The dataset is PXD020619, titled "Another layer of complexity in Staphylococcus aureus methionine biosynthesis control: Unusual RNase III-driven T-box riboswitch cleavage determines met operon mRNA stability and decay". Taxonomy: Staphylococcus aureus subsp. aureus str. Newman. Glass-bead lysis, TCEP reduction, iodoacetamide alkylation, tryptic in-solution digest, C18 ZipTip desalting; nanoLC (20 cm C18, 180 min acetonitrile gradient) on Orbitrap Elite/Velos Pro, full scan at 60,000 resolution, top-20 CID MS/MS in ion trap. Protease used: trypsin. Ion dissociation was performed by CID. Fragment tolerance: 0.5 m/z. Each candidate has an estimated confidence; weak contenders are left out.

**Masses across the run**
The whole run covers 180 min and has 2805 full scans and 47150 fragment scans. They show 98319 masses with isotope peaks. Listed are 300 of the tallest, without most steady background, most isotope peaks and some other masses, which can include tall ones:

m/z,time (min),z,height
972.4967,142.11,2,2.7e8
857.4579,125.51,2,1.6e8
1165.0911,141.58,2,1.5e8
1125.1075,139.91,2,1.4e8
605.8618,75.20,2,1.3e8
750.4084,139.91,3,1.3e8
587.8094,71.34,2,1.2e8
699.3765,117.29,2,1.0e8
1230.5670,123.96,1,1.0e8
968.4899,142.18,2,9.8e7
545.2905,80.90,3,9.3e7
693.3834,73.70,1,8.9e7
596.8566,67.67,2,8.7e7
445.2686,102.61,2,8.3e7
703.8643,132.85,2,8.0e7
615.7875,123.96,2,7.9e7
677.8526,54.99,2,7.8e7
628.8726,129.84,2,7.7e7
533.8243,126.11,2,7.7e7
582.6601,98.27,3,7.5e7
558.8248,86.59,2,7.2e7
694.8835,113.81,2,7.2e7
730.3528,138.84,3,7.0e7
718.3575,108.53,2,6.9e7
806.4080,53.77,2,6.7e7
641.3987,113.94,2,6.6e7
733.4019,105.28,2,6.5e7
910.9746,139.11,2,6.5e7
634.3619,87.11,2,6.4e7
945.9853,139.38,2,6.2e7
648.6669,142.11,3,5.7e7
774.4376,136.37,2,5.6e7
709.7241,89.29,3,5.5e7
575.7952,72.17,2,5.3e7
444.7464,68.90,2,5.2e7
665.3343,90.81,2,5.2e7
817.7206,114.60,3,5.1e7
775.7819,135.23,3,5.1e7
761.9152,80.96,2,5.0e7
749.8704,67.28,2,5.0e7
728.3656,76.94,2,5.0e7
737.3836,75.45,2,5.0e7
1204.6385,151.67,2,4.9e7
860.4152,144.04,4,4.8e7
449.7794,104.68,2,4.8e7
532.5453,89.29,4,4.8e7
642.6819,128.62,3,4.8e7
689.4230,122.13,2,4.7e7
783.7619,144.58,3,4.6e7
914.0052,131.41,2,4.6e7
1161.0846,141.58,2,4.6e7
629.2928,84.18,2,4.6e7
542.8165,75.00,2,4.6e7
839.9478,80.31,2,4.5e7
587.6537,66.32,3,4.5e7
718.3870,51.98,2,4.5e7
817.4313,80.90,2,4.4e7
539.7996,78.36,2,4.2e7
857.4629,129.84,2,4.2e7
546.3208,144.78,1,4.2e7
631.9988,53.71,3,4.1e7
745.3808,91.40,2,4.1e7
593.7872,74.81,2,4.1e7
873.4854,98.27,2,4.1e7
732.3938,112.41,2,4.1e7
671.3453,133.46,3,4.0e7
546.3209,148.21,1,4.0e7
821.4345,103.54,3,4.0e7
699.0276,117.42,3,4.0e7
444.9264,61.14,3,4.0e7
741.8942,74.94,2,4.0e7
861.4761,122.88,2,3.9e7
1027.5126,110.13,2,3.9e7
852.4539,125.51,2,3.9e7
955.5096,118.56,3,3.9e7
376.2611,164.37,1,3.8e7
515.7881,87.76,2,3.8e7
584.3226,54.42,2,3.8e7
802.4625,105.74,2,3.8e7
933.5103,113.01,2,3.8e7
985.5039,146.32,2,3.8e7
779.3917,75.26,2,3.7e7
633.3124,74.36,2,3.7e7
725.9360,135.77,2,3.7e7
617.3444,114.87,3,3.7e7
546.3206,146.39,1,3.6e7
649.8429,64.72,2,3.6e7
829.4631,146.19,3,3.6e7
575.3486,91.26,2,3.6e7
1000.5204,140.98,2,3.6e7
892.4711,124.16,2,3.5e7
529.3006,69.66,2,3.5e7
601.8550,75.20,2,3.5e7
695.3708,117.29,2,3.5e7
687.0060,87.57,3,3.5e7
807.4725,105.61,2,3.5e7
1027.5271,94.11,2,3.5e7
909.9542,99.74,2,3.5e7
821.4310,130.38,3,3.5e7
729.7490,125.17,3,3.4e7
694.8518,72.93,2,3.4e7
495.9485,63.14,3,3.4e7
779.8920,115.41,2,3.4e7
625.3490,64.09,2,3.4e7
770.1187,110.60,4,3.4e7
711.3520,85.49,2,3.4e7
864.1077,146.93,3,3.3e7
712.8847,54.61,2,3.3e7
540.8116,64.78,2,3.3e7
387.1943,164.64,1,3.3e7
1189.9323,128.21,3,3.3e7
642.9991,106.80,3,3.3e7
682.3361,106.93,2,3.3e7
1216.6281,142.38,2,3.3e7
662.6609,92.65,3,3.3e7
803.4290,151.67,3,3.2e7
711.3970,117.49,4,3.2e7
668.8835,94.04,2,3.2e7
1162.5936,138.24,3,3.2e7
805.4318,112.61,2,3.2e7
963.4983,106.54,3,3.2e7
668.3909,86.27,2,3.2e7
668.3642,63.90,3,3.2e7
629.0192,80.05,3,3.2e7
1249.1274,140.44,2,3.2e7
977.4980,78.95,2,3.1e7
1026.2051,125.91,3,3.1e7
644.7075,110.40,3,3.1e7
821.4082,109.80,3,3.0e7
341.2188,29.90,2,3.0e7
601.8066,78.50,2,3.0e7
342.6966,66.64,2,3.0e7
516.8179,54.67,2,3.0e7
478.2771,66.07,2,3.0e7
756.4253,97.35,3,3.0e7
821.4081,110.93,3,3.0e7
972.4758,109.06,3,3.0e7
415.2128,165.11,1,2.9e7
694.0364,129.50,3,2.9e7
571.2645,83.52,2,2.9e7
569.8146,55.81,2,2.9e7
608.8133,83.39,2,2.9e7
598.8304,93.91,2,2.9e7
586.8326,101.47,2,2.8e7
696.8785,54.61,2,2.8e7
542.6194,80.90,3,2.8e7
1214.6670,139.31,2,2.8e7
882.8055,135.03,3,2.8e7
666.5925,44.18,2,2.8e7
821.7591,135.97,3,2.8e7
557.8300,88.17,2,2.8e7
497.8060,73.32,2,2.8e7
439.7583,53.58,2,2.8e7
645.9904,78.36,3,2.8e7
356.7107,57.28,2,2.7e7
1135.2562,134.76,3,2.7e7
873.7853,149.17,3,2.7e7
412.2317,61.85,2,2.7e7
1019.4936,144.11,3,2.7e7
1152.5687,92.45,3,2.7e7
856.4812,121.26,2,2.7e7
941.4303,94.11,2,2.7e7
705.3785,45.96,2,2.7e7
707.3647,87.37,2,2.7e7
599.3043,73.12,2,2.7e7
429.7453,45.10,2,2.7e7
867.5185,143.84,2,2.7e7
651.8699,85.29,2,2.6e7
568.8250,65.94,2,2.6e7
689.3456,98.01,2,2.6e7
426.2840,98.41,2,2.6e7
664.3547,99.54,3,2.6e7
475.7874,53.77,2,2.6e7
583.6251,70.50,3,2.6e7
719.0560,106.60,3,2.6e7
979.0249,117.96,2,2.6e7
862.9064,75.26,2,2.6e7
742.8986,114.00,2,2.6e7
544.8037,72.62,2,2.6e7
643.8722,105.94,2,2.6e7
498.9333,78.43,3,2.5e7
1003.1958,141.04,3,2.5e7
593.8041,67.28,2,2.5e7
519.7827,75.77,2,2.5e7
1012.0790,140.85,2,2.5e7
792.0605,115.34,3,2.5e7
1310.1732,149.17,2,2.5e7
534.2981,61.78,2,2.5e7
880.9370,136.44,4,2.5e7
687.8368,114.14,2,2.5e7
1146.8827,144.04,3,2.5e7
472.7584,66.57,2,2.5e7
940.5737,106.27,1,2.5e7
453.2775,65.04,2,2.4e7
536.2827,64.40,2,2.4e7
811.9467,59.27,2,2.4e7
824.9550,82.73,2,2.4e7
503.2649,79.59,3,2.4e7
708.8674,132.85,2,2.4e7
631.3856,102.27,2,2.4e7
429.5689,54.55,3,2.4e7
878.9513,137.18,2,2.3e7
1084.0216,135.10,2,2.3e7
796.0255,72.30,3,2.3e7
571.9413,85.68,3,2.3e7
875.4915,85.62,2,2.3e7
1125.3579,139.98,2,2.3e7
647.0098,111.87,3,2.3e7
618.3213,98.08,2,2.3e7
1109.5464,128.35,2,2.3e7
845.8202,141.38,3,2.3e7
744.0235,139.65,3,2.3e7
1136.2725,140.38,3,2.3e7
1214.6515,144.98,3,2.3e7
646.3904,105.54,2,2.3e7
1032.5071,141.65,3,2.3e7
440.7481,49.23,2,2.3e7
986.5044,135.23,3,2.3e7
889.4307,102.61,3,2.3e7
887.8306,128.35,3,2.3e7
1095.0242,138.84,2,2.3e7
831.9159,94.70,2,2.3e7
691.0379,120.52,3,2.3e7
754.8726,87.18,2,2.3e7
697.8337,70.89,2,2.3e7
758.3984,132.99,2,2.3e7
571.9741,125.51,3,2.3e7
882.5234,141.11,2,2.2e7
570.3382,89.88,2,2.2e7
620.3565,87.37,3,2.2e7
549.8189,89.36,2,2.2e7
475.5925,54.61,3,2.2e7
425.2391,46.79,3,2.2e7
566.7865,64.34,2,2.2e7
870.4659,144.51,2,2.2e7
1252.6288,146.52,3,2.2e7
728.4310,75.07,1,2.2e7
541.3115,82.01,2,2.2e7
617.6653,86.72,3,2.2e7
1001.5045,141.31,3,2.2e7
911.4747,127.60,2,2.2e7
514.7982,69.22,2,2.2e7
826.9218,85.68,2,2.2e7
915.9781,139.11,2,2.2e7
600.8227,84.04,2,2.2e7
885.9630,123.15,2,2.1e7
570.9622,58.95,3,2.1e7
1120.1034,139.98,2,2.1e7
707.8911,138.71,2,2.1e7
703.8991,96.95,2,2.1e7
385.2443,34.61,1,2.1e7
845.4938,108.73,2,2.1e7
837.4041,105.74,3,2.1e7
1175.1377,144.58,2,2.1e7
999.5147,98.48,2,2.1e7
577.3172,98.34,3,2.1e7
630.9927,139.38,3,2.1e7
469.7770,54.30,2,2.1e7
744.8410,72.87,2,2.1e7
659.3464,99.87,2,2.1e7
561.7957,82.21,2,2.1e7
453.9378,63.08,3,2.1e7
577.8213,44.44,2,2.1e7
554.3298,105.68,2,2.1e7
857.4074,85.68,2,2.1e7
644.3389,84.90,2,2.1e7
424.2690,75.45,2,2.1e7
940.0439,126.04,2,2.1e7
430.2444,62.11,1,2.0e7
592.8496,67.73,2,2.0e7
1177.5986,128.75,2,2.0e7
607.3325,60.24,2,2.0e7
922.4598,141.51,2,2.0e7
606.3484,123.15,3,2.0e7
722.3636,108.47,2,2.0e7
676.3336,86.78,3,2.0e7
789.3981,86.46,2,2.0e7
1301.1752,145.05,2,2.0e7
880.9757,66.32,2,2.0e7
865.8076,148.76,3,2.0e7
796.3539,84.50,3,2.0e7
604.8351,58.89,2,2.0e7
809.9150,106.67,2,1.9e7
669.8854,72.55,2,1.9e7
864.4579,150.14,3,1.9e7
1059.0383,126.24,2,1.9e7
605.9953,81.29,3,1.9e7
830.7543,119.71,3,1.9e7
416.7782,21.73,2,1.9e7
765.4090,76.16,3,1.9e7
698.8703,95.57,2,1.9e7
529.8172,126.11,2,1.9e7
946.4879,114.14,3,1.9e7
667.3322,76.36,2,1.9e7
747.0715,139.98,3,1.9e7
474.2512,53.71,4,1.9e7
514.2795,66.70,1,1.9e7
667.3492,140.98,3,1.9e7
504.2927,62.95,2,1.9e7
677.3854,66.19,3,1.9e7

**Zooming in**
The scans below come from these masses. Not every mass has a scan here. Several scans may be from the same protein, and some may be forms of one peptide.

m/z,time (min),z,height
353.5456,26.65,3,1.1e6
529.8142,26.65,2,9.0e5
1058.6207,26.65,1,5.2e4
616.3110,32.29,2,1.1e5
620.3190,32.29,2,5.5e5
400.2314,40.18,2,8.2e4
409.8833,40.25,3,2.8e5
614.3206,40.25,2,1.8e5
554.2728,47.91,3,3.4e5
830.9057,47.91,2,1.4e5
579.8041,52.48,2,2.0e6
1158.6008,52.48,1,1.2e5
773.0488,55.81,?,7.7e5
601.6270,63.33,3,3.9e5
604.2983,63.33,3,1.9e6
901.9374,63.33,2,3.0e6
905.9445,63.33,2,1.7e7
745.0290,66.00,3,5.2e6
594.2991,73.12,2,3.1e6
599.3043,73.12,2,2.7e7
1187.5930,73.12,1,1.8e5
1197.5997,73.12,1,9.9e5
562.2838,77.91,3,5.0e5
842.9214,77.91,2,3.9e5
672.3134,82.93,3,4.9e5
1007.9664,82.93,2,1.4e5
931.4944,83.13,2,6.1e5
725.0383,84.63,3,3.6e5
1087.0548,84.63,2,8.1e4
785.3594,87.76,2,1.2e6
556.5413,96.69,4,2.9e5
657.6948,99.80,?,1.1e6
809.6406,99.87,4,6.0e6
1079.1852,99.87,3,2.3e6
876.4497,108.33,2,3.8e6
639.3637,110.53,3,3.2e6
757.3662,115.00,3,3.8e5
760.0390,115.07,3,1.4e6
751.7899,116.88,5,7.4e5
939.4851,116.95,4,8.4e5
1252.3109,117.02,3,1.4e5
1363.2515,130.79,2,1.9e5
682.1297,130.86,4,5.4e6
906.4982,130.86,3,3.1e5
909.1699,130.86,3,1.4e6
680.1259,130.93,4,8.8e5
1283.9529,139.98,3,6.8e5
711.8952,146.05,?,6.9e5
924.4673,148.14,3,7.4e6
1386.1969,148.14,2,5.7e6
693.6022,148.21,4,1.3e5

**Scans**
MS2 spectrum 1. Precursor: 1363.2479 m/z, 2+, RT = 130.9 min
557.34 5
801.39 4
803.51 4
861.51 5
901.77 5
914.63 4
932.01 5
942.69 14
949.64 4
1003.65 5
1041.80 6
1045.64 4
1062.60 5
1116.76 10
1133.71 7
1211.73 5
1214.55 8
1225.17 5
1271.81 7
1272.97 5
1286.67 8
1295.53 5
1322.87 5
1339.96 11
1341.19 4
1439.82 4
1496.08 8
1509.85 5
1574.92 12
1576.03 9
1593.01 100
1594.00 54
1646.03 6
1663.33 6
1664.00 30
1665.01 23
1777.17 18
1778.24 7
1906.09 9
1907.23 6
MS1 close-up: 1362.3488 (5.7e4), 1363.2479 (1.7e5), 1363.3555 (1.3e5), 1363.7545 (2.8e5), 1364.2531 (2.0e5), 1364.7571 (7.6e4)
Interpretation: LANFGAFVEIAPGVQGLVHISEIAHK[Label:13C(6)15N(2)] [fairly high, 90%]
Assignments:
m/z 1593.01: y15
m/z 1594.00: y15 isotope
m/z 1664.00: y16
m/z 1665.01: y16 isotope
m/z 1777.17: y17
m/z 942.69: y8
m/z 1574.92: y15-H2O
m/z 1339.96: y12
m/z 1116.76: b11-NH3
m/z 1576.03: y15-H2O isotope
m/z 1906.09: y18
m/z 1286.67: b25++
m/z 1214.55: y23++
m/z 1496.08: y14
m/z 1133.71: b11
m/z 1778.24: y17 isotope
m/z 1041.80: y9
m/z 1907.23: y18 isotope
m/z 1646.03: y16-H2O
m/z 1211.73: y11
m/z 1322.87: y12-NH3
m/z 1062.60: b10
m/z 557.34: b6-NH3
m/z 949.64: b9
m/z 803.51: b8-NH3
m/z 1045.64: b10-NH3

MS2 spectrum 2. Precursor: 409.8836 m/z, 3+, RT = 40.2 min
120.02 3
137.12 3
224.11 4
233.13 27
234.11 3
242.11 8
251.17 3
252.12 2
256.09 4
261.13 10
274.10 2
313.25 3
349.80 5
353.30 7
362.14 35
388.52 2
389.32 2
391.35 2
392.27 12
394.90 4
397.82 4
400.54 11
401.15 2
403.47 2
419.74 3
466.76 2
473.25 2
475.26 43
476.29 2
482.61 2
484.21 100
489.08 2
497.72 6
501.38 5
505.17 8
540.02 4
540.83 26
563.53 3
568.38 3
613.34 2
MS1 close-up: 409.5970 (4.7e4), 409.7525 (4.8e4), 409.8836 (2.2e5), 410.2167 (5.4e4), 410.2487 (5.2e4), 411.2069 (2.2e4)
Interpretation: FIEDNK[Label:13C(6)15N(2)]NGFK[Label:13C(6)15N(2)] [high, 99%]
Assignments:
m/z 484.21: y8++
m/z 475.26: y8-H2O++
m/z 362.14: a3 or y6++
m/z 233.13: a2
m/z 540.83: y9++
m/z 261.13: b2
m/z 505.17: b4
m/z 419.74: y7++
m/z 137.12: y1-H2O
m/z 473.25: y4

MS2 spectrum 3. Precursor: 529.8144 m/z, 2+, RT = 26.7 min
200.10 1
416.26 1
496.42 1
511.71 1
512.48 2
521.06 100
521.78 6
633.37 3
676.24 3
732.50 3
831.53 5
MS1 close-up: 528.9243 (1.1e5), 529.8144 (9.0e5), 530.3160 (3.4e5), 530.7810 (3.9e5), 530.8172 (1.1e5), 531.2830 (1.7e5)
Interpretation: QVVVHINGGK[Label:13C(6)15N(2)] [high, 99%]
Assignments:
m/z 521.06: precursor-H2O++
m/z 831.53: y8
m/z 633.37: y6
m/z 732.50: y7
m/z 200.10: a2

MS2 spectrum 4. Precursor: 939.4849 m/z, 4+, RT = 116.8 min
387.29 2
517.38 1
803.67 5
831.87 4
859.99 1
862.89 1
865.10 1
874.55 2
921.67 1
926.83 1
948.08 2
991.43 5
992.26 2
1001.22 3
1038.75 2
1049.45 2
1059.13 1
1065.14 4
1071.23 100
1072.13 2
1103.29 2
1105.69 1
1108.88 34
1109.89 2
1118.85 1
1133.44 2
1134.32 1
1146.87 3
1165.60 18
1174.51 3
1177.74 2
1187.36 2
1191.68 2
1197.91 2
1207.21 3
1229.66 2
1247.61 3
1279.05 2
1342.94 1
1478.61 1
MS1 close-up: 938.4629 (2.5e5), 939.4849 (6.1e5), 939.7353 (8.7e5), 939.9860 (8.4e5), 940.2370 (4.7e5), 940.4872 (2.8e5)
Interpretation: FNGIIPISQLSTHHIDSPSEVVK[Label:13C(6)15N(2)]EGDEVEAYVTK[Label:13C(6)15N(2)] [fairly high, 90%]
Assignments:
m/z 1071.23: y29+++
m/z 1108.88: y30+++
m/z 991.43: y18++
m/z 1247.61: y11
m/z 1001.22: y27+++
m/z 1174.51: y21++

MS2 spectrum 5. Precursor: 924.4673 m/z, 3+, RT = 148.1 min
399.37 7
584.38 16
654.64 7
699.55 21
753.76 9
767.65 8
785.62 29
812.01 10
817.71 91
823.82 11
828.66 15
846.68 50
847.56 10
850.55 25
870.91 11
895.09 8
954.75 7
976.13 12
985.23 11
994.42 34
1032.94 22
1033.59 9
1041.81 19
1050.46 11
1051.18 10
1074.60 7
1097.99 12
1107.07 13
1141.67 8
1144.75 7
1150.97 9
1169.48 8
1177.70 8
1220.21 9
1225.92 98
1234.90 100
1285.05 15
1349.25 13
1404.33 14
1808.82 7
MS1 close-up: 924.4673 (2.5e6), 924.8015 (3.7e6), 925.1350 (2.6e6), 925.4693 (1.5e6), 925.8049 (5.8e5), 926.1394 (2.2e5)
Interpretation: GFVPASLISTDFIEDFSVFDGQTIR[Label:13C(6)15N(4)] [fairly high, 90%]
Assignments:
m/z 1234.90: y22++
m/z 1225.92: y22-H2O++
m/z 846.68: y7
m/z 994.42: y17++
m/z 785.62: b8
m/z 1032.94: y9
m/z 699.55: y6
m/z 1041.81: y18-H2O++
m/z 584.38: y5
m/z 828.66: y7-H2O
m/z 1107.07: y19++
m/z 1050.46: y18++
m/z 985.23: y17-H2O++
m/z 870.91: b16++
m/z 847.56: y7 isotope
m/z 1150.97: y20++
m/z 767.65: b8-H2O
m/z 1141.67: y20-H2O++
m/z 654.64: b7-H2O
m/z 399.37: y3
m/z 954.75: b18-H2O++

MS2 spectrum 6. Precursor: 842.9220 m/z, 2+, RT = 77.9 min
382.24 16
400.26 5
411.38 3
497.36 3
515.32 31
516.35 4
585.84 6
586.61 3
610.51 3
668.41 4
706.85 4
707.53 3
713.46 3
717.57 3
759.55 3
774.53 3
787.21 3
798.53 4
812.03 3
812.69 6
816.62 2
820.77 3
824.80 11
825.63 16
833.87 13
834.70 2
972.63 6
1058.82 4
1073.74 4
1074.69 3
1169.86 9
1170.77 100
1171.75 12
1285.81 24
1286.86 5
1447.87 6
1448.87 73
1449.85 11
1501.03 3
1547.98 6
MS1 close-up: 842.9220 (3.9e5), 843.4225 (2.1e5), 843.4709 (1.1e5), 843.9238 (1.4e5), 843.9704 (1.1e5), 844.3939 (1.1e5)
Interpretation: HVYDPTC[Carbamidomethyl]GSGSLLLR[Label:13C(6)15N(4)] [high, 99%]
Assignments:
m/z 1170.77: y11
m/z 1448.87: y13
m/z 515.32: b4
m/z 1285.81: y12
m/z 382.24: b3-H2O
m/z 833.87: precursor-H2O++
m/z 1171.75: y11 isotope
m/z 1449.85: y13 isotope
m/z 812.69: y8
m/z 972.63: y9
m/z 1547.98: y14
m/z 1286.86: y12 isotope
m/z 400.26: b3
m/z 1073.74: y10
m/z 516.35: b4 isotope
m/z 497.36: b4-H2O
m/z 411.38: y3
m/z 713.46: b6
m/z 1501.03: b14
m/z 774.53: y14++

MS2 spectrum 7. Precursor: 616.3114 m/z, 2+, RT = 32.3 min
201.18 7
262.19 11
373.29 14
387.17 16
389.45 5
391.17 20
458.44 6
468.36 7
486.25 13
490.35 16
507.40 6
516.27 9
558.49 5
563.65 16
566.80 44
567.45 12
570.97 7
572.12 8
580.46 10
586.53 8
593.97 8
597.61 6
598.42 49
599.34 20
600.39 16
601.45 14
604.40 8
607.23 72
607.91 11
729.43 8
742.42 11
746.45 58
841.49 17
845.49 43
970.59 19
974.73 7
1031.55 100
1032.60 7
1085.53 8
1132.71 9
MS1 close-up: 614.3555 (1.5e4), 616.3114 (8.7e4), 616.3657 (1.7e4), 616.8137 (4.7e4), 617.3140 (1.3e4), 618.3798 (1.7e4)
Interpretation: VTGEVQQVEDK [high, 99%]
Assignments:
m/z 1031.55: y9
m/z 607.23: precursor-H2O++
m/z 746.45: y6
m/z 566.80: y10++
m/z 845.49: y7
m/z 391.17: y3
m/z 970.59: b9
m/z 841.49: b8
m/z 387.17: b4
m/z 490.35: y4
m/z 373.29: y3-H2O
m/z 486.25: b5
m/z 262.19: y2
m/z 742.42: b7
m/z 1132.71: y10
m/z 516.27: y9++
m/z 1085.53: b10
m/z 729.43: y6-NH3
m/z 201.18: b2
m/z 468.36: b5-H2O
m/z 1032.60: y9 isotope
m/z 458.44: a5
m/z 507.40: y9-H2O++

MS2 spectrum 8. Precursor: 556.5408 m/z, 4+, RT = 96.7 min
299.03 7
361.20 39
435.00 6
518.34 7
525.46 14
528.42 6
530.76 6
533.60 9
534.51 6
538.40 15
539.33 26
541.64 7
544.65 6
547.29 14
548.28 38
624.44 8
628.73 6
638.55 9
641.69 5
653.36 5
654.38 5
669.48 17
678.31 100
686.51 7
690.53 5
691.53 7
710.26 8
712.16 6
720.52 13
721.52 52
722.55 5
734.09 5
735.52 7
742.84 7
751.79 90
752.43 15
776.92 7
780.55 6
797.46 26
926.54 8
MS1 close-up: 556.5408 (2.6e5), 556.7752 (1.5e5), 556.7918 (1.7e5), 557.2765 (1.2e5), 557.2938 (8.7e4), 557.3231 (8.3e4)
Interpretation: SFDK[Label:13C(6)15N(2)]AK[Label:13C(6)15N(2)]EDGFDVFPVAEAVK[Label:13C(6)15N(2)] [fairly high, 90%]
Assignments:
m/z 678.31: b12++
m/z 751.79: b13++
m/z 721.52: y7
m/z 361.20: y7++
m/z 539.33: b5-H2O
m/z 669.48: b12-H2O++
m/z 525.46: y5
m/z 624.44: y6
m/z 435.00: y8++
m/z 722.55: y7 isotope

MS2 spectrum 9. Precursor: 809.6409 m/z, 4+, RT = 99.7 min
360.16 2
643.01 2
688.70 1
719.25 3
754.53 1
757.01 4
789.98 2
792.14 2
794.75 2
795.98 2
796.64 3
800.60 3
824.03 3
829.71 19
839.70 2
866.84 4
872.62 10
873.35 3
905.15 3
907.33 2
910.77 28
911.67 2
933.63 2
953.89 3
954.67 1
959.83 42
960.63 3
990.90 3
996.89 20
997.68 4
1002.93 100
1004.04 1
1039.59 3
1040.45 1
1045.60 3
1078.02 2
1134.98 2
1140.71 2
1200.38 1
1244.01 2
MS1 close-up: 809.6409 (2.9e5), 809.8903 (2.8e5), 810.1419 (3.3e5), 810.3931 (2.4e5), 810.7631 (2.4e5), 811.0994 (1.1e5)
Interpretation: TEEFNESMINDIK[Label:13C(6)15N(2)]EGDK[Label:13C(6)15N(2)]VTGEVQQVEDK[Label:13C(6)15N(2)] [high, 99%]
Assignments:
m/z 1002.93: y26+++
m/z 959.83: y25+++
m/z 910.77: y24+++
m/z 996.89: y26-H2O+++ or y26-NH3+++
m/z 829.71: y22+++
m/z 872.62: y23+++
m/z 757.01: y20+++
m/z 800.60: y21+++
m/z 719.25: y19+++
m/z 873.35: b15++
m/z 1045.60: y27+++
m/z 1140.71: y10

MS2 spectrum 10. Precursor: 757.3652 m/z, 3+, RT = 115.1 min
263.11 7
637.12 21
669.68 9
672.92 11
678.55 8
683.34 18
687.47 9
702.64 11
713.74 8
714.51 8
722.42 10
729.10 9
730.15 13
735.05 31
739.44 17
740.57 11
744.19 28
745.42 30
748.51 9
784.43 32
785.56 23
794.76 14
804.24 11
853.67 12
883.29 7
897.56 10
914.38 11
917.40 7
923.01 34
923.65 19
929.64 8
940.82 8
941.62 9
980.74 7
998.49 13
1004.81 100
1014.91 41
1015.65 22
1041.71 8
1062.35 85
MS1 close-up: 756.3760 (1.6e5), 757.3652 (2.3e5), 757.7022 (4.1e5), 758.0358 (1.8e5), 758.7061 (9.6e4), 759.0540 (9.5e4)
Interpretation: FYHVPDGITIETLTEKYDE [high, 99%]
Assignments:
m/z 1004.81: b17++
m/z 1062.35: y18++ or b18++
m/z 923.01: b16++
m/z 784.43: y6
m/z 735.05: b13-H2O++
m/z 744.19: b13++
m/z 637.12: b11++
m/z 683.34: y5
m/z 794.76: b14++
m/z 998.49: y8
m/z 853.67: y15-H2O++
m/z 914.38: b16-H2O++ or b16-NH3++
m/z 897.56: y7
m/z 687.47: b12++
m/z 929.64: b8
m/z 678.55: b12-H2O++
m/z 263.11: y2
m/z 980.74: y17++

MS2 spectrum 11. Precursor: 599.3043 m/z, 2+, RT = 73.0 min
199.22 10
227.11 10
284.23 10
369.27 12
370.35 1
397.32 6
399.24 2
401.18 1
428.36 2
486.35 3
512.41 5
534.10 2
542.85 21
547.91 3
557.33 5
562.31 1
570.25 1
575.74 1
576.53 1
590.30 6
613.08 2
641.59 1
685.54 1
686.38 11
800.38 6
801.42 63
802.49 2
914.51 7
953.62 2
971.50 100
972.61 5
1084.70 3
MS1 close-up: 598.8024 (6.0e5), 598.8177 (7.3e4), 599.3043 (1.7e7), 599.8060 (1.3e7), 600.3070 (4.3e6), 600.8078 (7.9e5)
Interpretation: ILGIDEENER[Label:13C(6)15N(4)] [high, 99%]
Assignments:
m/z 971.50: y8
m/z 801.42: y6
m/z 542.85: y9++
m/z 369.27: a4
m/z 686.38: y5
m/z 227.11: b2
m/z 284.23: b3
m/z 199.22: a2
m/z 914.51: y7
m/z 590.30: precursor-H2O++
m/z 397.32: b4
m/z 512.41: b5
m/z 972.61: y8 isotope
m/z 557.33: y4
m/z 1084.70: y9
m/z 486.35: y8++
m/z 428.36: y3
m/z 802.49: y6 isotope

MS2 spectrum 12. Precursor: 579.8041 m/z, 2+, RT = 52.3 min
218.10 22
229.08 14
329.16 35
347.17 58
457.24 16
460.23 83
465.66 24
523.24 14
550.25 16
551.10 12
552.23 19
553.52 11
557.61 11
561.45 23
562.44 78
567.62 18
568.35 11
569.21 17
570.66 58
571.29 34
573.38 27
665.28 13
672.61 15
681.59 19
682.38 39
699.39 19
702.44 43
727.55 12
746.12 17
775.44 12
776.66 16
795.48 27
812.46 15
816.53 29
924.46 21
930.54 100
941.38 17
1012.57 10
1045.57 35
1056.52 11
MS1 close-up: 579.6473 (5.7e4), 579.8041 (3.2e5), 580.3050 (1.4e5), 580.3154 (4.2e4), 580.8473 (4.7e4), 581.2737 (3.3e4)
Interpretation: LDNNEIIEAK [high, 99%]
Assignments:
m/z 930.54: y8
m/z 460.23: y4
m/z 347.17: y3
m/z 570.66: precursor-H2O++
m/z 702.44: y6
m/z 682.38: b6-NH3
m/z 1045.57: y9
m/z 816.53: y7
m/z 573.38: y5
m/z 795.48: b7-NH3
m/z 218.10: y2
m/z 924.46: b8-NH3
m/z 699.39: b6
m/z 941.38: b8
m/z 569.21: b5-NH3
m/z 457.24: b4
m/z 812.46: b7
m/z 229.08: b2
m/z 523.24: y9++
m/z 568.35: b5-H2O
m/z 1012.57: b9

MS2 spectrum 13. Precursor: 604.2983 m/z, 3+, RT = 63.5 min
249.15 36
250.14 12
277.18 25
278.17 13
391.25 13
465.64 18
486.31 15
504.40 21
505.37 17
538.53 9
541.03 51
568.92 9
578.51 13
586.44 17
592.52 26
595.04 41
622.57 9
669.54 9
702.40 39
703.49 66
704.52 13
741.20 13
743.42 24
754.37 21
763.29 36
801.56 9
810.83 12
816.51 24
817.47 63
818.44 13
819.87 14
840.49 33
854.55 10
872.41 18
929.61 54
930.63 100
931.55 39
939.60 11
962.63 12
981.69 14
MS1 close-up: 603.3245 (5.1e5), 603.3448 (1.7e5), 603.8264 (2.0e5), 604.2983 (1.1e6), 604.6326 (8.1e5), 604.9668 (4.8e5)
Interpretation: ATLPNEDVVESDPSTTK[Label:13C(6)15N(2)] [fairly high, 90%]
Assignments:
m/z 541.03: y5
m/z 763.29: y14++
m/z 840.49: b8
m/z 743.42: y7
m/z 872.41: y8
m/z 486.31: y9++
m/z 819.87: y15++ or b16-H2O++
m/z 741.20: b7
m/z 578.51: b11++
m/z 939.60: b9

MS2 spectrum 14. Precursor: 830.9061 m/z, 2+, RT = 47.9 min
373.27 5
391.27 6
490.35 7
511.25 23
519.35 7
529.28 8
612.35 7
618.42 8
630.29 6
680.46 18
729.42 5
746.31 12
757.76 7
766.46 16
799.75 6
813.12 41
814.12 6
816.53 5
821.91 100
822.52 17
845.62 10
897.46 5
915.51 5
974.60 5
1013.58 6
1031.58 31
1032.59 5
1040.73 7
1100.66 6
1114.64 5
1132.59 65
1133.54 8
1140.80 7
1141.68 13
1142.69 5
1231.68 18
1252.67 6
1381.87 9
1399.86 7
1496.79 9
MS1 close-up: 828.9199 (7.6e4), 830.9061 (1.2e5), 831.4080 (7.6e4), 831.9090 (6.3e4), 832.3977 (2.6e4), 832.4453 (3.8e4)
Relative to scan 7, the neutral mass is about 429.19 Da heavier. Shared peaks include that scan's y3, y4, y6, y7, y9 and y10. Moved by the same mass: scan 7's b2 to 630.29 (b6 here), b4 to 816.53 (b8 here), b5 to 915.51 (b9 here), b9 to 1399.86 (b13 here).
Interpretation: EGDKVTGEVQQVEDK [high, 99%]
Assignments:
m/z 821.91: precursor-H2O++
m/z 1132.59: y10
m/z 1031.58: y9
m/z 511.25: b5-H2O
m/z 1231.68: y11
m/z 680.46: y12++
m/z 766.46: y14++
m/z 746.31: y6
m/z 845.62: y7
m/z 1381.87: b13-H2O
m/z 1496.79: b14-H2O
m/z 1133.54: y10 isotope
m/z 618.42: y5
m/z 529.28: b5
m/z 490.35: y4
m/z 1399.86: b13
m/z 612.35: b6-H2O
m/z 1013.58: y9-H2O
m/z 630.29: b6
m/z 1252.67: b12-H2O
m/z 391.27: y3
m/z 1032.59: y9 isotope
m/z 974.60: y8
m/z 816.53: b8
m/z 729.42: y6-NH3
m/z 897.46: b9-H2O
m/z 373.27: y3-H2O
m/z 915.51: b9
m/z 1114.64: y10-H2O

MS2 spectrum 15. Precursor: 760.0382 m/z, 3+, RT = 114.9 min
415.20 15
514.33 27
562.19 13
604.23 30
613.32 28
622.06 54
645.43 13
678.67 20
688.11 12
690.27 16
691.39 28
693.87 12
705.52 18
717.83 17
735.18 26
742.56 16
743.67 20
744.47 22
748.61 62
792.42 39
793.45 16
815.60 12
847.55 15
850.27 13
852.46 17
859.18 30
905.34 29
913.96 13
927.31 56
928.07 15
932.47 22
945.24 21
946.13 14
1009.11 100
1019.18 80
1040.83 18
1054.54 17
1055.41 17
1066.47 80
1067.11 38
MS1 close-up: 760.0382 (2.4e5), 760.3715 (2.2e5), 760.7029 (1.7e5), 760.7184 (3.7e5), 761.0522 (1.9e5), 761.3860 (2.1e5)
Interpretation: FYHVPDGITIETLTEK[Label:13C(6)15N(2)]YDE [low, 45%]
Assignments:
m/z 1066.47: y18++ or b18++
m/z 927.31: b16++
m/z 792.42: y6
m/z 859.18: b15++
m/z 905.34: y7
m/z 691.39: y5
m/z 793.45: y6 isotope
m/z 562.19: y4

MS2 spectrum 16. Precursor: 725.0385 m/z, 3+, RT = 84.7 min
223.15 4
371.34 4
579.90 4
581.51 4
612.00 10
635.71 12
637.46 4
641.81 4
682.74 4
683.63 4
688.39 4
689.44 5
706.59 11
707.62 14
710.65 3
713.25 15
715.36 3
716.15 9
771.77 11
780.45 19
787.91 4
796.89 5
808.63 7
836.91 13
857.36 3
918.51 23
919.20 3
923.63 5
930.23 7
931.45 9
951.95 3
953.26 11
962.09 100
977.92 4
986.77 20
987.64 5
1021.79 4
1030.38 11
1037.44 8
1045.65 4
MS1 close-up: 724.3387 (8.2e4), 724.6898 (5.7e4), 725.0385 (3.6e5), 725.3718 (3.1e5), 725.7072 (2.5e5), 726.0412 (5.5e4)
Interpretation: SYSYLQEK[Label:13C(6)15N(2)]LDNNEIIEAK[Label:13C(6)15N(2)] [fairly high, 90%]
Assignments:
m/z 962.09: y16++
m/z 918.51: y15++
m/z 780.45: y13++
m/z 707.62: y12-H2O++
m/z 836.91: y14++
m/z 953.26: y16-H2O++
m/z 771.77: y13-H2O++ or y13-NH3++
m/z 716.15: y12++
m/z 796.89: b13++
m/z 223.15: a2
m/z 641.81: y16+++
m/z 787.91: b13-H2O++
m/z 581.51: y5

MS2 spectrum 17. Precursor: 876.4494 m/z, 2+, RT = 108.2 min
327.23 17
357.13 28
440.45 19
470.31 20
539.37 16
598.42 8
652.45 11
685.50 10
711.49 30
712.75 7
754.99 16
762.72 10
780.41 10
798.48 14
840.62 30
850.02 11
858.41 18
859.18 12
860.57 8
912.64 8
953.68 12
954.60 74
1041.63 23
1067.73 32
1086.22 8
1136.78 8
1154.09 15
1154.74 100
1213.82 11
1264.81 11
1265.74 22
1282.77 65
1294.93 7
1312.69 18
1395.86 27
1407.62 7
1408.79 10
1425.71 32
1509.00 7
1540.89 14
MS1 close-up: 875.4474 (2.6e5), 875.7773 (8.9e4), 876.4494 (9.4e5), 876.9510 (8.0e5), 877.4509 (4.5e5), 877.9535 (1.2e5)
Interpretation: DQLLQSLNEGDVIDGK[Label:13C(6)15N(2)] [high, 99%]
Assignments:
m/z 1154.74: y11
m/z 954.60: y9
m/z 1282.77: y12
m/z 1067.73: y10
m/z 1425.71: b13
m/z 711.49: y7
m/z 840.62: y8
m/z 357.13: b3
m/z 1395.86: y13
m/z 1041.63: b9
m/z 1265.74: y12-NH3
m/z 470.31: b4
m/z 440.45: y4
m/z 1312.69: b12
m/z 327.23: y3
m/z 539.37: y5
m/z 754.99: y14++
m/z 798.48: b7
m/z 1540.89: b14
m/z 1264.81: y12-H2O
m/z 1213.82: b11
m/z 685.50: b6
m/z 780.41: b7-H2O
m/z 1408.79: b13-NH3
m/z 1136.78: y11-H2O
m/z 912.64: b8
m/z 598.42: b5
m/z 1407.62: b13-H2O
m/z 1509.00: y14
m/z 1294.93: b12-H2O

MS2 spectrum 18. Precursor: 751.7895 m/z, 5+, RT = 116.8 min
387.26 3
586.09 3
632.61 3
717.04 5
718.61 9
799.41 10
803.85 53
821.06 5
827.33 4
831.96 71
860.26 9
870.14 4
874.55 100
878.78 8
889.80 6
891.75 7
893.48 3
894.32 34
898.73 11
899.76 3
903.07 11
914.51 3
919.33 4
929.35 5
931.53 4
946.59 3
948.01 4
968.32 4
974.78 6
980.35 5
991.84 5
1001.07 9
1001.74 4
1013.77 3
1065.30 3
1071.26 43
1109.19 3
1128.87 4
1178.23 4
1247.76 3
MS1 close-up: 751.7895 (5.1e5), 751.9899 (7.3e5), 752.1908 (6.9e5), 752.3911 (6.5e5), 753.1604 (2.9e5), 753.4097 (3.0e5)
The same neutral mass as scan 4, at another charge and at about the same time. The peaks in common include scan 4's y11, y18++, y27+++ and y29+++.
Interpretation: FNGIIPISQLSTHHIDSPSEVVK[Label:13C(6)15N(2)]EGDEVEAYVTK[Label:13C(6)15N(2)] [fairly high, 90%]
Assignments:
m/z 1071.26: y29+++
m/z 799.41: y7-H2O
m/z 718.61: y6
m/z 1001.07: y27+++
m/z 991.84: y18++
m/z 948.01: y17++
m/z 946.59: y8
m/z 1247.76: y11

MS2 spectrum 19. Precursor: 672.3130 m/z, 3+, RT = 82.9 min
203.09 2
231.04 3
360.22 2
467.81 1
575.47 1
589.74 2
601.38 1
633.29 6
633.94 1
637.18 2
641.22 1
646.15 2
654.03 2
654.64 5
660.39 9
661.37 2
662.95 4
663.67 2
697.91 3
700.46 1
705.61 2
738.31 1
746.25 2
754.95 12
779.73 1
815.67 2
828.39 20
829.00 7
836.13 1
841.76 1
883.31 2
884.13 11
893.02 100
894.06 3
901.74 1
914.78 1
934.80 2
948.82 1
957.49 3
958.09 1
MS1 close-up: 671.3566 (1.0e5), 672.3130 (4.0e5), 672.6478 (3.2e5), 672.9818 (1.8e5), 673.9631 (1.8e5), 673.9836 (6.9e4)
Interpretation: TEEFNESMINDIK[Label:13C(6)15N(2)]EGDK[Label:13C(6)15N(2)] [high, 99%]
Assignments:
m/z 893.02: y15++
m/z 828.39: y14++
m/z 754.95: y13++
m/z 884.13: y15-H2O++
m/z 231.04: b2
m/z 957.49: y16++
m/z 697.91: y12++
m/z 934.80: y8

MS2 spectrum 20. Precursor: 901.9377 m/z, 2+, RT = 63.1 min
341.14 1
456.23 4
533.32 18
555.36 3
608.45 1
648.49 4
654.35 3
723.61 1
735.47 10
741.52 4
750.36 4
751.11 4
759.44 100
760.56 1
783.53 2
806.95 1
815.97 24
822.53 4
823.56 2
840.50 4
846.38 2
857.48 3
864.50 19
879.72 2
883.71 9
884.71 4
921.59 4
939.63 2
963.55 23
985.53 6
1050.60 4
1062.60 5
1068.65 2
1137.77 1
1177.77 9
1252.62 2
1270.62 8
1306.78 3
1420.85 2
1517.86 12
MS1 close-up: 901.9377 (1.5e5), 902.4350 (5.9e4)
Against scan 13, this peptide measures about 8.01 Da lighter. Shared peaks include that scan's b7, b8 and b9. Shifted by that mass, divided by the ion's charge: that scan's y5 to 533.32, y7 to 735.47, y8 to 864.50, y14++ to 759.44.
Interpretation: ATLPNEDVVESDPSTTK [high, 99%]
Assignments:
m/z 759.44: y14++
m/z 815.97: y15++
m/z 963.55: y9
m/z 864.50: y8
m/z 533.32: y5
m/z 1517.86: y14
m/z 735.47: y7
m/z 1177.77: y11
m/z 1270.62: b12
m/z 1062.60: y10
m/z 750.36: y14-H2O++
m/z 648.49: y6
m/z 822.53: b8-H2O
m/z 840.50: b8
m/z 921.59: b9-H2O
m/z 741.52: b7
m/z 1050.60: b10-H2O
m/z 1306.78: y12
m/z 857.48: y16-H2O++
m/z 939.63: b9
m/z 1068.65: b10
m/z 1252.62: b12-H2O
m/z 608.45: b6-H2O

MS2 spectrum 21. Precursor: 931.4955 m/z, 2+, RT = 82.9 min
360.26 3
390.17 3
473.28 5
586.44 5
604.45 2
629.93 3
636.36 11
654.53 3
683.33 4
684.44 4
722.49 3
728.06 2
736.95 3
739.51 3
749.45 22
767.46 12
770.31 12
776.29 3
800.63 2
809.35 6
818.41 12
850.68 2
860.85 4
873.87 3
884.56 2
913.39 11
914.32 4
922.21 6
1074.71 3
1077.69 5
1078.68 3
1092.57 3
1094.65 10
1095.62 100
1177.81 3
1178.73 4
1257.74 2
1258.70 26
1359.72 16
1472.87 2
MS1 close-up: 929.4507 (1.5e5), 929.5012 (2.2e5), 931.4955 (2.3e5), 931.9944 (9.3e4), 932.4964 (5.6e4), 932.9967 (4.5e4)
Interpretation: LIYLTYPNNPTGSTATK[Label:13C(6)15N(2)] [fairly high, 90%]
Assignments:
m/z 1095.62: y11
m/z 1258.70: y12
m/z 749.45: b6-H2O
m/z 1359.72: y13
m/z 767.46: b6
m/z 818.41: y15++
m/z 770.31: y8
m/z 1077.69: y11-H2O
m/z 586.44: b5-H2O
m/z 1092.57: b9
m/z 390.17: b3
m/z 629.93: y12++
m/z 739.51: a6
m/z 736.95: y14++
m/z 1078.68: y11-H2O isotope
m/z 1074.71: b9-H2O
m/z 604.45: b5
m/z 884.56: y9
m/z 1472.87: y14

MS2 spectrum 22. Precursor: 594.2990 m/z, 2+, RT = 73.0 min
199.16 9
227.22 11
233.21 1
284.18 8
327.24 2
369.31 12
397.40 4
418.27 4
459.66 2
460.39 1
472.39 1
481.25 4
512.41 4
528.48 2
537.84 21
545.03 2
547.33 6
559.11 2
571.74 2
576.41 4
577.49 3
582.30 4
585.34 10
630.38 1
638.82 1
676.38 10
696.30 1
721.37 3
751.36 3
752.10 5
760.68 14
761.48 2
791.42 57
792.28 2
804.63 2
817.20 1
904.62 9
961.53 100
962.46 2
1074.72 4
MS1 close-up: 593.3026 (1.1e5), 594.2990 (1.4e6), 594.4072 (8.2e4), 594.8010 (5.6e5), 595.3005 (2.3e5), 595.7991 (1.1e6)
Compared with scan 11, the neutral mass is about 10.01 Da lighter. Shared peaks include scan 11's b2, b3, b4 and b5. Moved by the same mass: that scan's y3 to 418.27, y4 to 547.33, y5 to 676.38, y6 to 791.42, y7 to 904.62.
Interpretation: ILGIDEENER [high, 99%]
Assignments:
m/z 961.53: y8
m/z 791.42: y6
m/z 537.84: y9++
m/z 369.31: a4
m/z 227.22: b2
m/z 585.34: precursor-H2O++
m/z 676.38: y5
m/z 199.16: a2
m/z 904.62: y7
m/z 284.18: b3
m/z 547.33: y4
m/z 397.40: b4
m/z 418.27: y3
m/z 512.41: b5
m/z 1074.72: y9
m/z 481.25: y8++
m/z 962.46: y8 isotope
m/z 792.28: y6 isotope

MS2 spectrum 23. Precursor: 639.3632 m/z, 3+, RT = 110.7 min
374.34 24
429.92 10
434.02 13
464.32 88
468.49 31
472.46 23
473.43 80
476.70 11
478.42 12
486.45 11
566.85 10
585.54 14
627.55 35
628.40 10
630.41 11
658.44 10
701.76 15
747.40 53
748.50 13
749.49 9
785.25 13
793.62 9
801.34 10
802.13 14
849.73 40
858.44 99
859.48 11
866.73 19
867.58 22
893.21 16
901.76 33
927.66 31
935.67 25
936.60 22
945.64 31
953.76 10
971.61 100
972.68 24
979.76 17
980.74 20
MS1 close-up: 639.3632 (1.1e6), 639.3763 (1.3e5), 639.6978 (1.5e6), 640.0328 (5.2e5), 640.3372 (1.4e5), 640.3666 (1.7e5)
Interpretation: ISLSIKDTLPTPFENIK [fairly high, 90%]
Assignments:
m/z 971.61: b9
m/z 858.44: b8 or y15++
m/z 473.43: y8++
m/z 747.40: y6
m/z 901.76: y16++
m/z 945.64: y8
m/z 468.49: y12+++
m/z 972.68: b9 isotope
m/z 374.34: y3
m/z 585.54: b11++
m/z 802.13: y14++
m/z 748.50: y6 isotope
m/z 486.45: b9++ or a5
m/z 429.92: b8++

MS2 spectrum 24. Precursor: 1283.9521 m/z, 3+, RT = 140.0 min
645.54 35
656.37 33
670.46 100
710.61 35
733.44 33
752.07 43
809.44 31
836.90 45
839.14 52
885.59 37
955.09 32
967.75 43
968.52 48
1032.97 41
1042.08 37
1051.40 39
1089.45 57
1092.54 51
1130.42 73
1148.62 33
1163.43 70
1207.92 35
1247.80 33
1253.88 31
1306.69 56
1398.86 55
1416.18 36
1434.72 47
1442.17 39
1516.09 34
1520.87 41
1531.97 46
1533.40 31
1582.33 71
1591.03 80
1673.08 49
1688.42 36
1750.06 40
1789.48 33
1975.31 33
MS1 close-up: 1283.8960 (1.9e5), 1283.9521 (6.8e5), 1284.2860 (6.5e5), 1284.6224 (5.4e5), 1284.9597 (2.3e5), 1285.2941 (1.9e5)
Interpretation: YENFDIR[Label:13C(6)15N(4)]NDDTLENPAFLGNTFDAVIANPPYSAK[Label:13C(6)15N(2)] [low, 60%]
Assignments:
m/z 670.46: y6
m/z 1591.03: b28++
m/z 1089.45: b18++
m/z 1673.08: y16
m/z 968.52: y9
m/z 1032.97: b17++
m/z 1750.06: b14
m/z 1051.40: y20++
m/z 1253.88: y12

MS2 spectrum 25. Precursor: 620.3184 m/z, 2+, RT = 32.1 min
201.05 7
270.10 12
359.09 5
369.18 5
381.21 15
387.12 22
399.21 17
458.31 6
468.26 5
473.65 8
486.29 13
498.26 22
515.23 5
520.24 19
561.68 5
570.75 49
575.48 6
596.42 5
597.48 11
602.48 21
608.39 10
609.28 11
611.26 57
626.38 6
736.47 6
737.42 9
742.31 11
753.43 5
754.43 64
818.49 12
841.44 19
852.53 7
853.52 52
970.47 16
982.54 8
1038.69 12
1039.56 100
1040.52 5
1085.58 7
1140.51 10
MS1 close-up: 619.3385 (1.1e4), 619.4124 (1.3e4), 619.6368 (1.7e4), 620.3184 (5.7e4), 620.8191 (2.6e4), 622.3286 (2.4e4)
Against scan 7, this peptide measures about 8.01 Da heavier. Shared peaks include that scan's b2, b4, b5, b7, b8, b9 and b10. Moved by the same mass: that scan's y2 to 270.10, y3 to 399.21, y4 to 498.26, y6 to 754.43, y7 to 853.52.
Interpretation: VTGEVQQVEDK[Label:13C(6)15N(2)] [high, 99%]
Assignments:
m/z 1039.56: y9
m/z 754.43: y6
m/z 611.26: precursor-H2O++
m/z 853.52: y7
m/z 570.75: y10++
m/z 387.12: b4
m/z 498.26: y4
m/z 520.24: y9++
m/z 841.44: b8
m/z 399.21: y3
m/z 970.47: b9
m/z 381.21: y3-H2O
m/z 486.29: b5
m/z 270.10: y2
m/z 742.31: b7
m/z 609.28: y5-NH3
m/z 608.39: y5-H2O
m/z 1140.51: y10
m/z 737.42: y6-NH3
m/z 982.54: y8
m/z 1085.58: b10
m/z 201.05: b2
m/z 736.47: y6-H2O
m/z 458.31: a5
m/z 626.38: y5
m/z 369.18: b4-H2O
m/z 596.42: b6-H2O
m/z 468.26: b5-H2O
m/z 1040.52: y9 isotope
m/z 359.09: a4

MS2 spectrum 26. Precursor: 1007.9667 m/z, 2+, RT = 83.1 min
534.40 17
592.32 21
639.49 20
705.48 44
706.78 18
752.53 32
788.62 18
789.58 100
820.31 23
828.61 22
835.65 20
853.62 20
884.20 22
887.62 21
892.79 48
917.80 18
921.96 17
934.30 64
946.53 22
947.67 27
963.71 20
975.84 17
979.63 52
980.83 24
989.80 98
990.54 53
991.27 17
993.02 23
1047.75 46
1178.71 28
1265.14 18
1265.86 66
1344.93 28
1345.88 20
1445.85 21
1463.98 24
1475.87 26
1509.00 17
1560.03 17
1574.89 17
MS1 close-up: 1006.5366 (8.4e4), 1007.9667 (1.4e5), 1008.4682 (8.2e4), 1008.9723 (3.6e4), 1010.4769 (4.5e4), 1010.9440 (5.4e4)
Same neutral mass as scan 19, at another charge and at about the same time. The peaks in common include that scan's y8, y14++ and y15++.
Interpretation: TEEFNESMINDIK[Label:13C(6)15N(2)]EGDK[Label:13C(6)15N(2)] [high, 99%]
Assignments:
m/z 1265.86: y11
m/z 934.30: y8
m/z 892.79: y15++
m/z 1047.75: y9
m/z 705.48: y6
m/z 1178.71: y10
m/z 820.31: b7-NH3 or y7
m/z 884.20: y15-H2O++
m/z 828.61: y14++
m/z 592.32: y5
m/z 1509.00: y13

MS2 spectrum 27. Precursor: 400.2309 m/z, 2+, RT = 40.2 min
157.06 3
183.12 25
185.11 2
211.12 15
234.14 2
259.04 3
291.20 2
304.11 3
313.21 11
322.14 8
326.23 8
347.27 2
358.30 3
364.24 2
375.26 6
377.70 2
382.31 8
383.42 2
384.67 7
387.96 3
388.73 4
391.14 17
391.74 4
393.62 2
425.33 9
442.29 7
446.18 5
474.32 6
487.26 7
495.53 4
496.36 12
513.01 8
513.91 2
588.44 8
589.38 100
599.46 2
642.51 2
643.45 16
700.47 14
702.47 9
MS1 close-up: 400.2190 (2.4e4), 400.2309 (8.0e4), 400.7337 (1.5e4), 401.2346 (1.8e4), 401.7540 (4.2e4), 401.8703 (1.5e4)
Interpretation: VGFAVGNK[Label:13C(6)15N(2)] [high, 99%]
Assignments:
m/z 391.14: precursor-H2O++
m/z 643.45: y6
m/z 700.47: y7
m/z 496.36: y5
m/z 425.33: y4
m/z 326.23: y3
m/z 474.32: b5
m/z 375.26: b4
m/z 304.11: b3
m/z 157.06: b2
m/z 347.27: a4

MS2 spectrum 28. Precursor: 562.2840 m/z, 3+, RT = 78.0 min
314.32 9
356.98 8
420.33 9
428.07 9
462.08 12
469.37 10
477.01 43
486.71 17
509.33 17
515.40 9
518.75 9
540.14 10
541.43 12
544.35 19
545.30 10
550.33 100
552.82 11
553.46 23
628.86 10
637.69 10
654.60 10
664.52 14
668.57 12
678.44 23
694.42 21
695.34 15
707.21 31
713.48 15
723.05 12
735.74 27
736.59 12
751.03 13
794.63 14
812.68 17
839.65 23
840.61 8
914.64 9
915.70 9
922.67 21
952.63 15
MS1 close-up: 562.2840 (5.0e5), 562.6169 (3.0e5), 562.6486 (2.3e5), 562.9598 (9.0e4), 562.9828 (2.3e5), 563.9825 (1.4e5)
The same neutral mass as scan 6, at another charge and at about the same time. The peaks in common include scan 6's b4, b6 and y8.
Interpretation: HVYDPTC[Carbamidomethyl]GSGSLLLR[Label:13C(6)15N(4)] [high, 99%]
Assignments:
m/z 694.42: b13++
m/z 509.33: b9++
m/z 812.68: y8
m/z 713.48: b6
m/z 751.03: b14++
m/z 668.57: y6
m/z 515.40: b4

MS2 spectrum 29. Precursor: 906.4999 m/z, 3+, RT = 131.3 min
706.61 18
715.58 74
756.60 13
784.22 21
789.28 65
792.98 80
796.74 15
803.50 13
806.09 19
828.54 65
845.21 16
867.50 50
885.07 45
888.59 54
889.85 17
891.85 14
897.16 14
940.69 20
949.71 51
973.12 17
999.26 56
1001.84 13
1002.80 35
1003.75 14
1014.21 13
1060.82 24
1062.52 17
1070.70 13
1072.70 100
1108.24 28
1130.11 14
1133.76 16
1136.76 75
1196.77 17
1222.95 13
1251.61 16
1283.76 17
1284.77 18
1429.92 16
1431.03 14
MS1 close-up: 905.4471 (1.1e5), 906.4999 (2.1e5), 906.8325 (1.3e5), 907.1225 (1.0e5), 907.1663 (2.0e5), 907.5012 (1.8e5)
Interpretation: LANFGAFVEIAPGVQGLVHISEIAHK [fairly high, 90%]
Assignments:
m/z 1072.70: y20++
m/z 792.98: y15++
m/z 1136.76: y22++
m/z 715.58: y20+++ or y13++
m/z 828.54: y16++
m/z 999.26: y19++
m/z 949.71: y18++
m/z 885.07: y17++
m/z 1108.24: y21++
m/z 940.69: y18-H2O++
m/z 1062.52: b10
m/z 845.21: y24+++
m/z 1133.76: b11
m/z 803.50: b8-NH3

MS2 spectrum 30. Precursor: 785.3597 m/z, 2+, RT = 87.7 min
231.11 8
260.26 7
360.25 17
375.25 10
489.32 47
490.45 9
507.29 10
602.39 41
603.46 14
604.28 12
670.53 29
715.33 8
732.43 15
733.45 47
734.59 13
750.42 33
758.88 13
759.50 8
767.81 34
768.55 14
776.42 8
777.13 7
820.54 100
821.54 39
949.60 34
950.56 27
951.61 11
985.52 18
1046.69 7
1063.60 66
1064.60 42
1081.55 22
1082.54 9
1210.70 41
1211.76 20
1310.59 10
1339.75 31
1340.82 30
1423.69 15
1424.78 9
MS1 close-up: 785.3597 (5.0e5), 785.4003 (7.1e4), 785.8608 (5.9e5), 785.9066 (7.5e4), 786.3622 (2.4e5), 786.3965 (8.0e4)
Relative to scan 19, the neutral mass is about 445.21 Da lighter. Shared peaks include that scan's b2. Moved by the same mass, divided by the ion's charge: that scan's y8 to 489.32 (y4 here), y15++ to 670.53 (y11++ here).
Interpretation: TEEFNESMINDIK [high, 99%]
Assignments:
m/z 820.54: y7
m/z 1063.60: y9
m/z 733.45: y6
m/z 489.32: y4
m/z 1064.60: y9 isotope
m/z 1210.70: y10
m/z 602.39: y5
m/z 821.54: y7 isotope
m/z 949.60: y8
m/z 750.42: b6
m/z 1339.75: y11
m/z 1340.82: y11 isotope
m/z 670.53: y11++
m/z 1081.55: b9
m/z 1211.76: y10 isotope
m/z 360.25: b3
m/z 732.43: b6-H2O
m/z 1423.69: b12
m/z 603.46: y5 isotope
m/z 734.59: y6 isotope
m/z 507.29: b4
m/z 1310.59: b11
m/z 375.25: y3
m/z 490.45: y4 isotope
m/z 1082.54: b9 isotope
m/z 1424.78: b12 isotope
m/z 776.42: precursor-H2O++
m/z 231.11: b2
m/z 777.13: precursor-NH3++
m/z 1046.69: y9-NH3
m/z 260.26: y2

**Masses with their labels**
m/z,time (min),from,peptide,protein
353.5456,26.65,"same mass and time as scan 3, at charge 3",QVVVHINGGK[Label:13C(6)15N(2)],rpsA
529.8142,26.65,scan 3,QVVVHINGGK[Label:13C(6)15N(2)],rpsA
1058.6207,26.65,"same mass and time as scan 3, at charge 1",QVVVHINGGK[Label:13C(6)15N(2)],rpsA
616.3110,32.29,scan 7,VTGEVQQVEDK,rpsA
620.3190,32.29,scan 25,VTGEVQQVEDK[Label:13C(6)15N(2)],rpsA
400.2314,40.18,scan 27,VGFAVGNK[Label:13C(6)15N(2)],Aminotransferase (A0A0H3KF73)
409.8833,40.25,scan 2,FIEDNK[Label:13C(6)15N(2)]NGFK[Label:13C(6)15N(2)],ilvC
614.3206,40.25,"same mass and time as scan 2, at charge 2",FIEDNK[Label:13C(6)15N(2)]NGFK[Label:13C(6)15N(2)],ilvC
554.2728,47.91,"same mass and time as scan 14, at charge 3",EGDKVTGEVQQVEDK,rpsA
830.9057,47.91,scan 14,EGDKVTGEVQQVEDK,rpsA
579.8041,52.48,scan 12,LDNNEIIEAK,rpsA
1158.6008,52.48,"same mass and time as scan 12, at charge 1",LDNNEIIEAK,rpsA
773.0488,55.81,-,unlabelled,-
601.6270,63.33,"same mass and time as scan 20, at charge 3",ATLPNEDVVESDPSTTK,rpsA
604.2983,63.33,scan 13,ATLPNEDVVESDPSTTK[Label:13C(6)15N(2)],rpsA
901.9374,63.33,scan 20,ATLPNEDVVESDPSTTK,rpsA
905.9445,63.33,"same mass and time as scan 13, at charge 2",ATLPNEDVVESDPSTTK[Label:13C(6)15N(2)],rpsA
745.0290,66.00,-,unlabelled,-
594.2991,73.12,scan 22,ILGIDEENER,rpsA
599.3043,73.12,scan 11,ILGIDEENER[Label:13C(6)15N(4)],rpsA
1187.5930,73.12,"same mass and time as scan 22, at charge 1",ILGIDEENER,rpsA
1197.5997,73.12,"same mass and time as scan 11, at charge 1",ILGIDEENER[Label:13C(6)15N(4)],rpsA
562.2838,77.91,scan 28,HVYDPTC[Carbamidomethyl]GSGSLLLR[Label:13C(6)15N(4)],hsdM
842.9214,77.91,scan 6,HVYDPTC[Carbamidomethyl]GSGSLLLR[Label:13C(6)15N(4)],hsdM
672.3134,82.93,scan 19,TEEFNESMINDIK[Label:13C(6)15N(2)]EGDK[Label:13C(6)15N(2)],rpsA
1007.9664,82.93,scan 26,TEEFNESMINDIK[Label:13C(6)15N(2)]EGDK[Label:13C(6)15N(2)],rpsA
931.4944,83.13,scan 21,LIYLTYPNNPTGSTATK[Label:13C(6)15N(2)],Aminotransferase (A0A0H3KF73)
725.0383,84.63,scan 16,SYSYLQEK[Label:13C(6)15N(2)]LDNNEIIEAK[Label:13C(6)15N(2)],rpsA
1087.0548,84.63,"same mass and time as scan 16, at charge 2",SYSYLQEK[Label:13C(6)15N(2)]LDNNEIIEAK[Label:13C(6)15N(2)],rpsA
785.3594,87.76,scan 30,TEEFNESMINDIK,rpsA
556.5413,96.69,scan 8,SFDK[Label:13C(6)15N(2)]AK[Label:13C(6)15N(2)]EDGFDVFPVAEAVK[Label:13C(6)15N(2)],ilvC
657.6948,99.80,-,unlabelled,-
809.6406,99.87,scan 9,TEEFNESMINDIK[Label:13C(6)15N(2)]EGDK[Label:13C(6)15N(2)]VTGEVQQVEDK[Label:13C(6)15N(2)],rpsA
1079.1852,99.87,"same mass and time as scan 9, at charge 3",TEEFNESMINDIK[Label:13C(6)15N(2)]EGDK[Label:13C(6)15N(2)]VTGEVQQVEDK[Label:13C(6)15N(2)],rpsA
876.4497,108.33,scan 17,DQLLQSLNEGDVIDGK[Label:13C(6)15N(2)],a variant or close relative of rpsA
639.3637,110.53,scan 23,ISLSIKDTLPTPFENIK,rpsA
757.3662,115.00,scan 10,FYHVPDGITIETLTEKYDE,Uncharacterized protein (A0A0H3K8B5)
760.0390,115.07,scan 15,FYHVPDGITIETLTEK[Label:13C(6)15N(2)]YDE (only a guess),"Uncharacterized protein (A0A0H3K8B5), if the peptide is right"
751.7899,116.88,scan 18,FNGIIPISQLSTHHIDSPSEVVK[Label:13C(6)15N(2)]EGDEVEAYVTK[Label:13C(6)15N(2)],rpsA
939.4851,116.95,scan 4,FNGIIPISQLSTHHIDSPSEVVK[Label:13C(6)15N(2)]EGDEVEAYVTK[Label:13C(6)15N(2)],rpsA
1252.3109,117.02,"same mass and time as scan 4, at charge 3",FNGIIPISQLSTHHIDSPSEVVK[Label:13C(6)15N(2)]EGDEVEAYVTK[Label:13C(6)15N(2)],rpsA
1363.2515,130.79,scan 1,LANFGAFVEIAPGVQGLVHISEIAHK[Label:13C(6)15N(2)],rpsA
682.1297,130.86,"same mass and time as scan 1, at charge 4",LANFGAFVEIAPGVQGLVHISEIAHK[Label:13C(6)15N(2)],rpsA
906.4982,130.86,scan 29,LANFGAFVEIAPGVQGLVHISEIAHK,rpsA
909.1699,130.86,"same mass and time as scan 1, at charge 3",LANFGAFVEIAPGVQGLVHISEIAHK[Label:13C(6)15N(2)],rpsA
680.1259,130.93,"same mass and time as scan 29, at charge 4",LANFGAFVEIAPGVQGLVHISEIAHK,rpsA
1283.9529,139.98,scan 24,YENFDIR[Label:13C(6)15N(4)]NDDTLENPAFLGNTFDAVIANPPYSAK[Label:13C(6)15N(2)] (uncertain),"hsdM, if the peptide is right"
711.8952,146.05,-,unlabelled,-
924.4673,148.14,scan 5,GFVPASLISTDFIEDFSVFDGQTIR[Label:13C(6)15N(4)],rpsA
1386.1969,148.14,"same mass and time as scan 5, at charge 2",GFVPASLISTDFIEDFSVFDGQTIR[Label:13C(6)15N(4)],rpsA
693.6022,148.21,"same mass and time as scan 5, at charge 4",GFVPASLISTDFIEDFSVFDGQTIR[Label:13C(6)15N(4)],rpsA

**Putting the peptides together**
- Scans 1, 3, 4, 5, 7, 9, 11, 12, 13, 14, 16, 17, 18, 19, 20, 22, 23, 25, 26, 29 and 30: 15 peptides of Small ribosomal subunit protein bS1 (rpsA, Q99U14) or of its close relatives.
- Scans 2 and 8: 2 peptides of Ketol-acid reductoisomerase (NADP(+)) (ilvC, A6QIQ2). These scans cover residues 52-71 and 290-299 of its 334 residues.
- Scans 21 and 27: 2 peptides of Aminotransferase (NWMN_2460, A0A0H3KF73). These scans cover residues 164-180 and 242-249 of its 384 residues.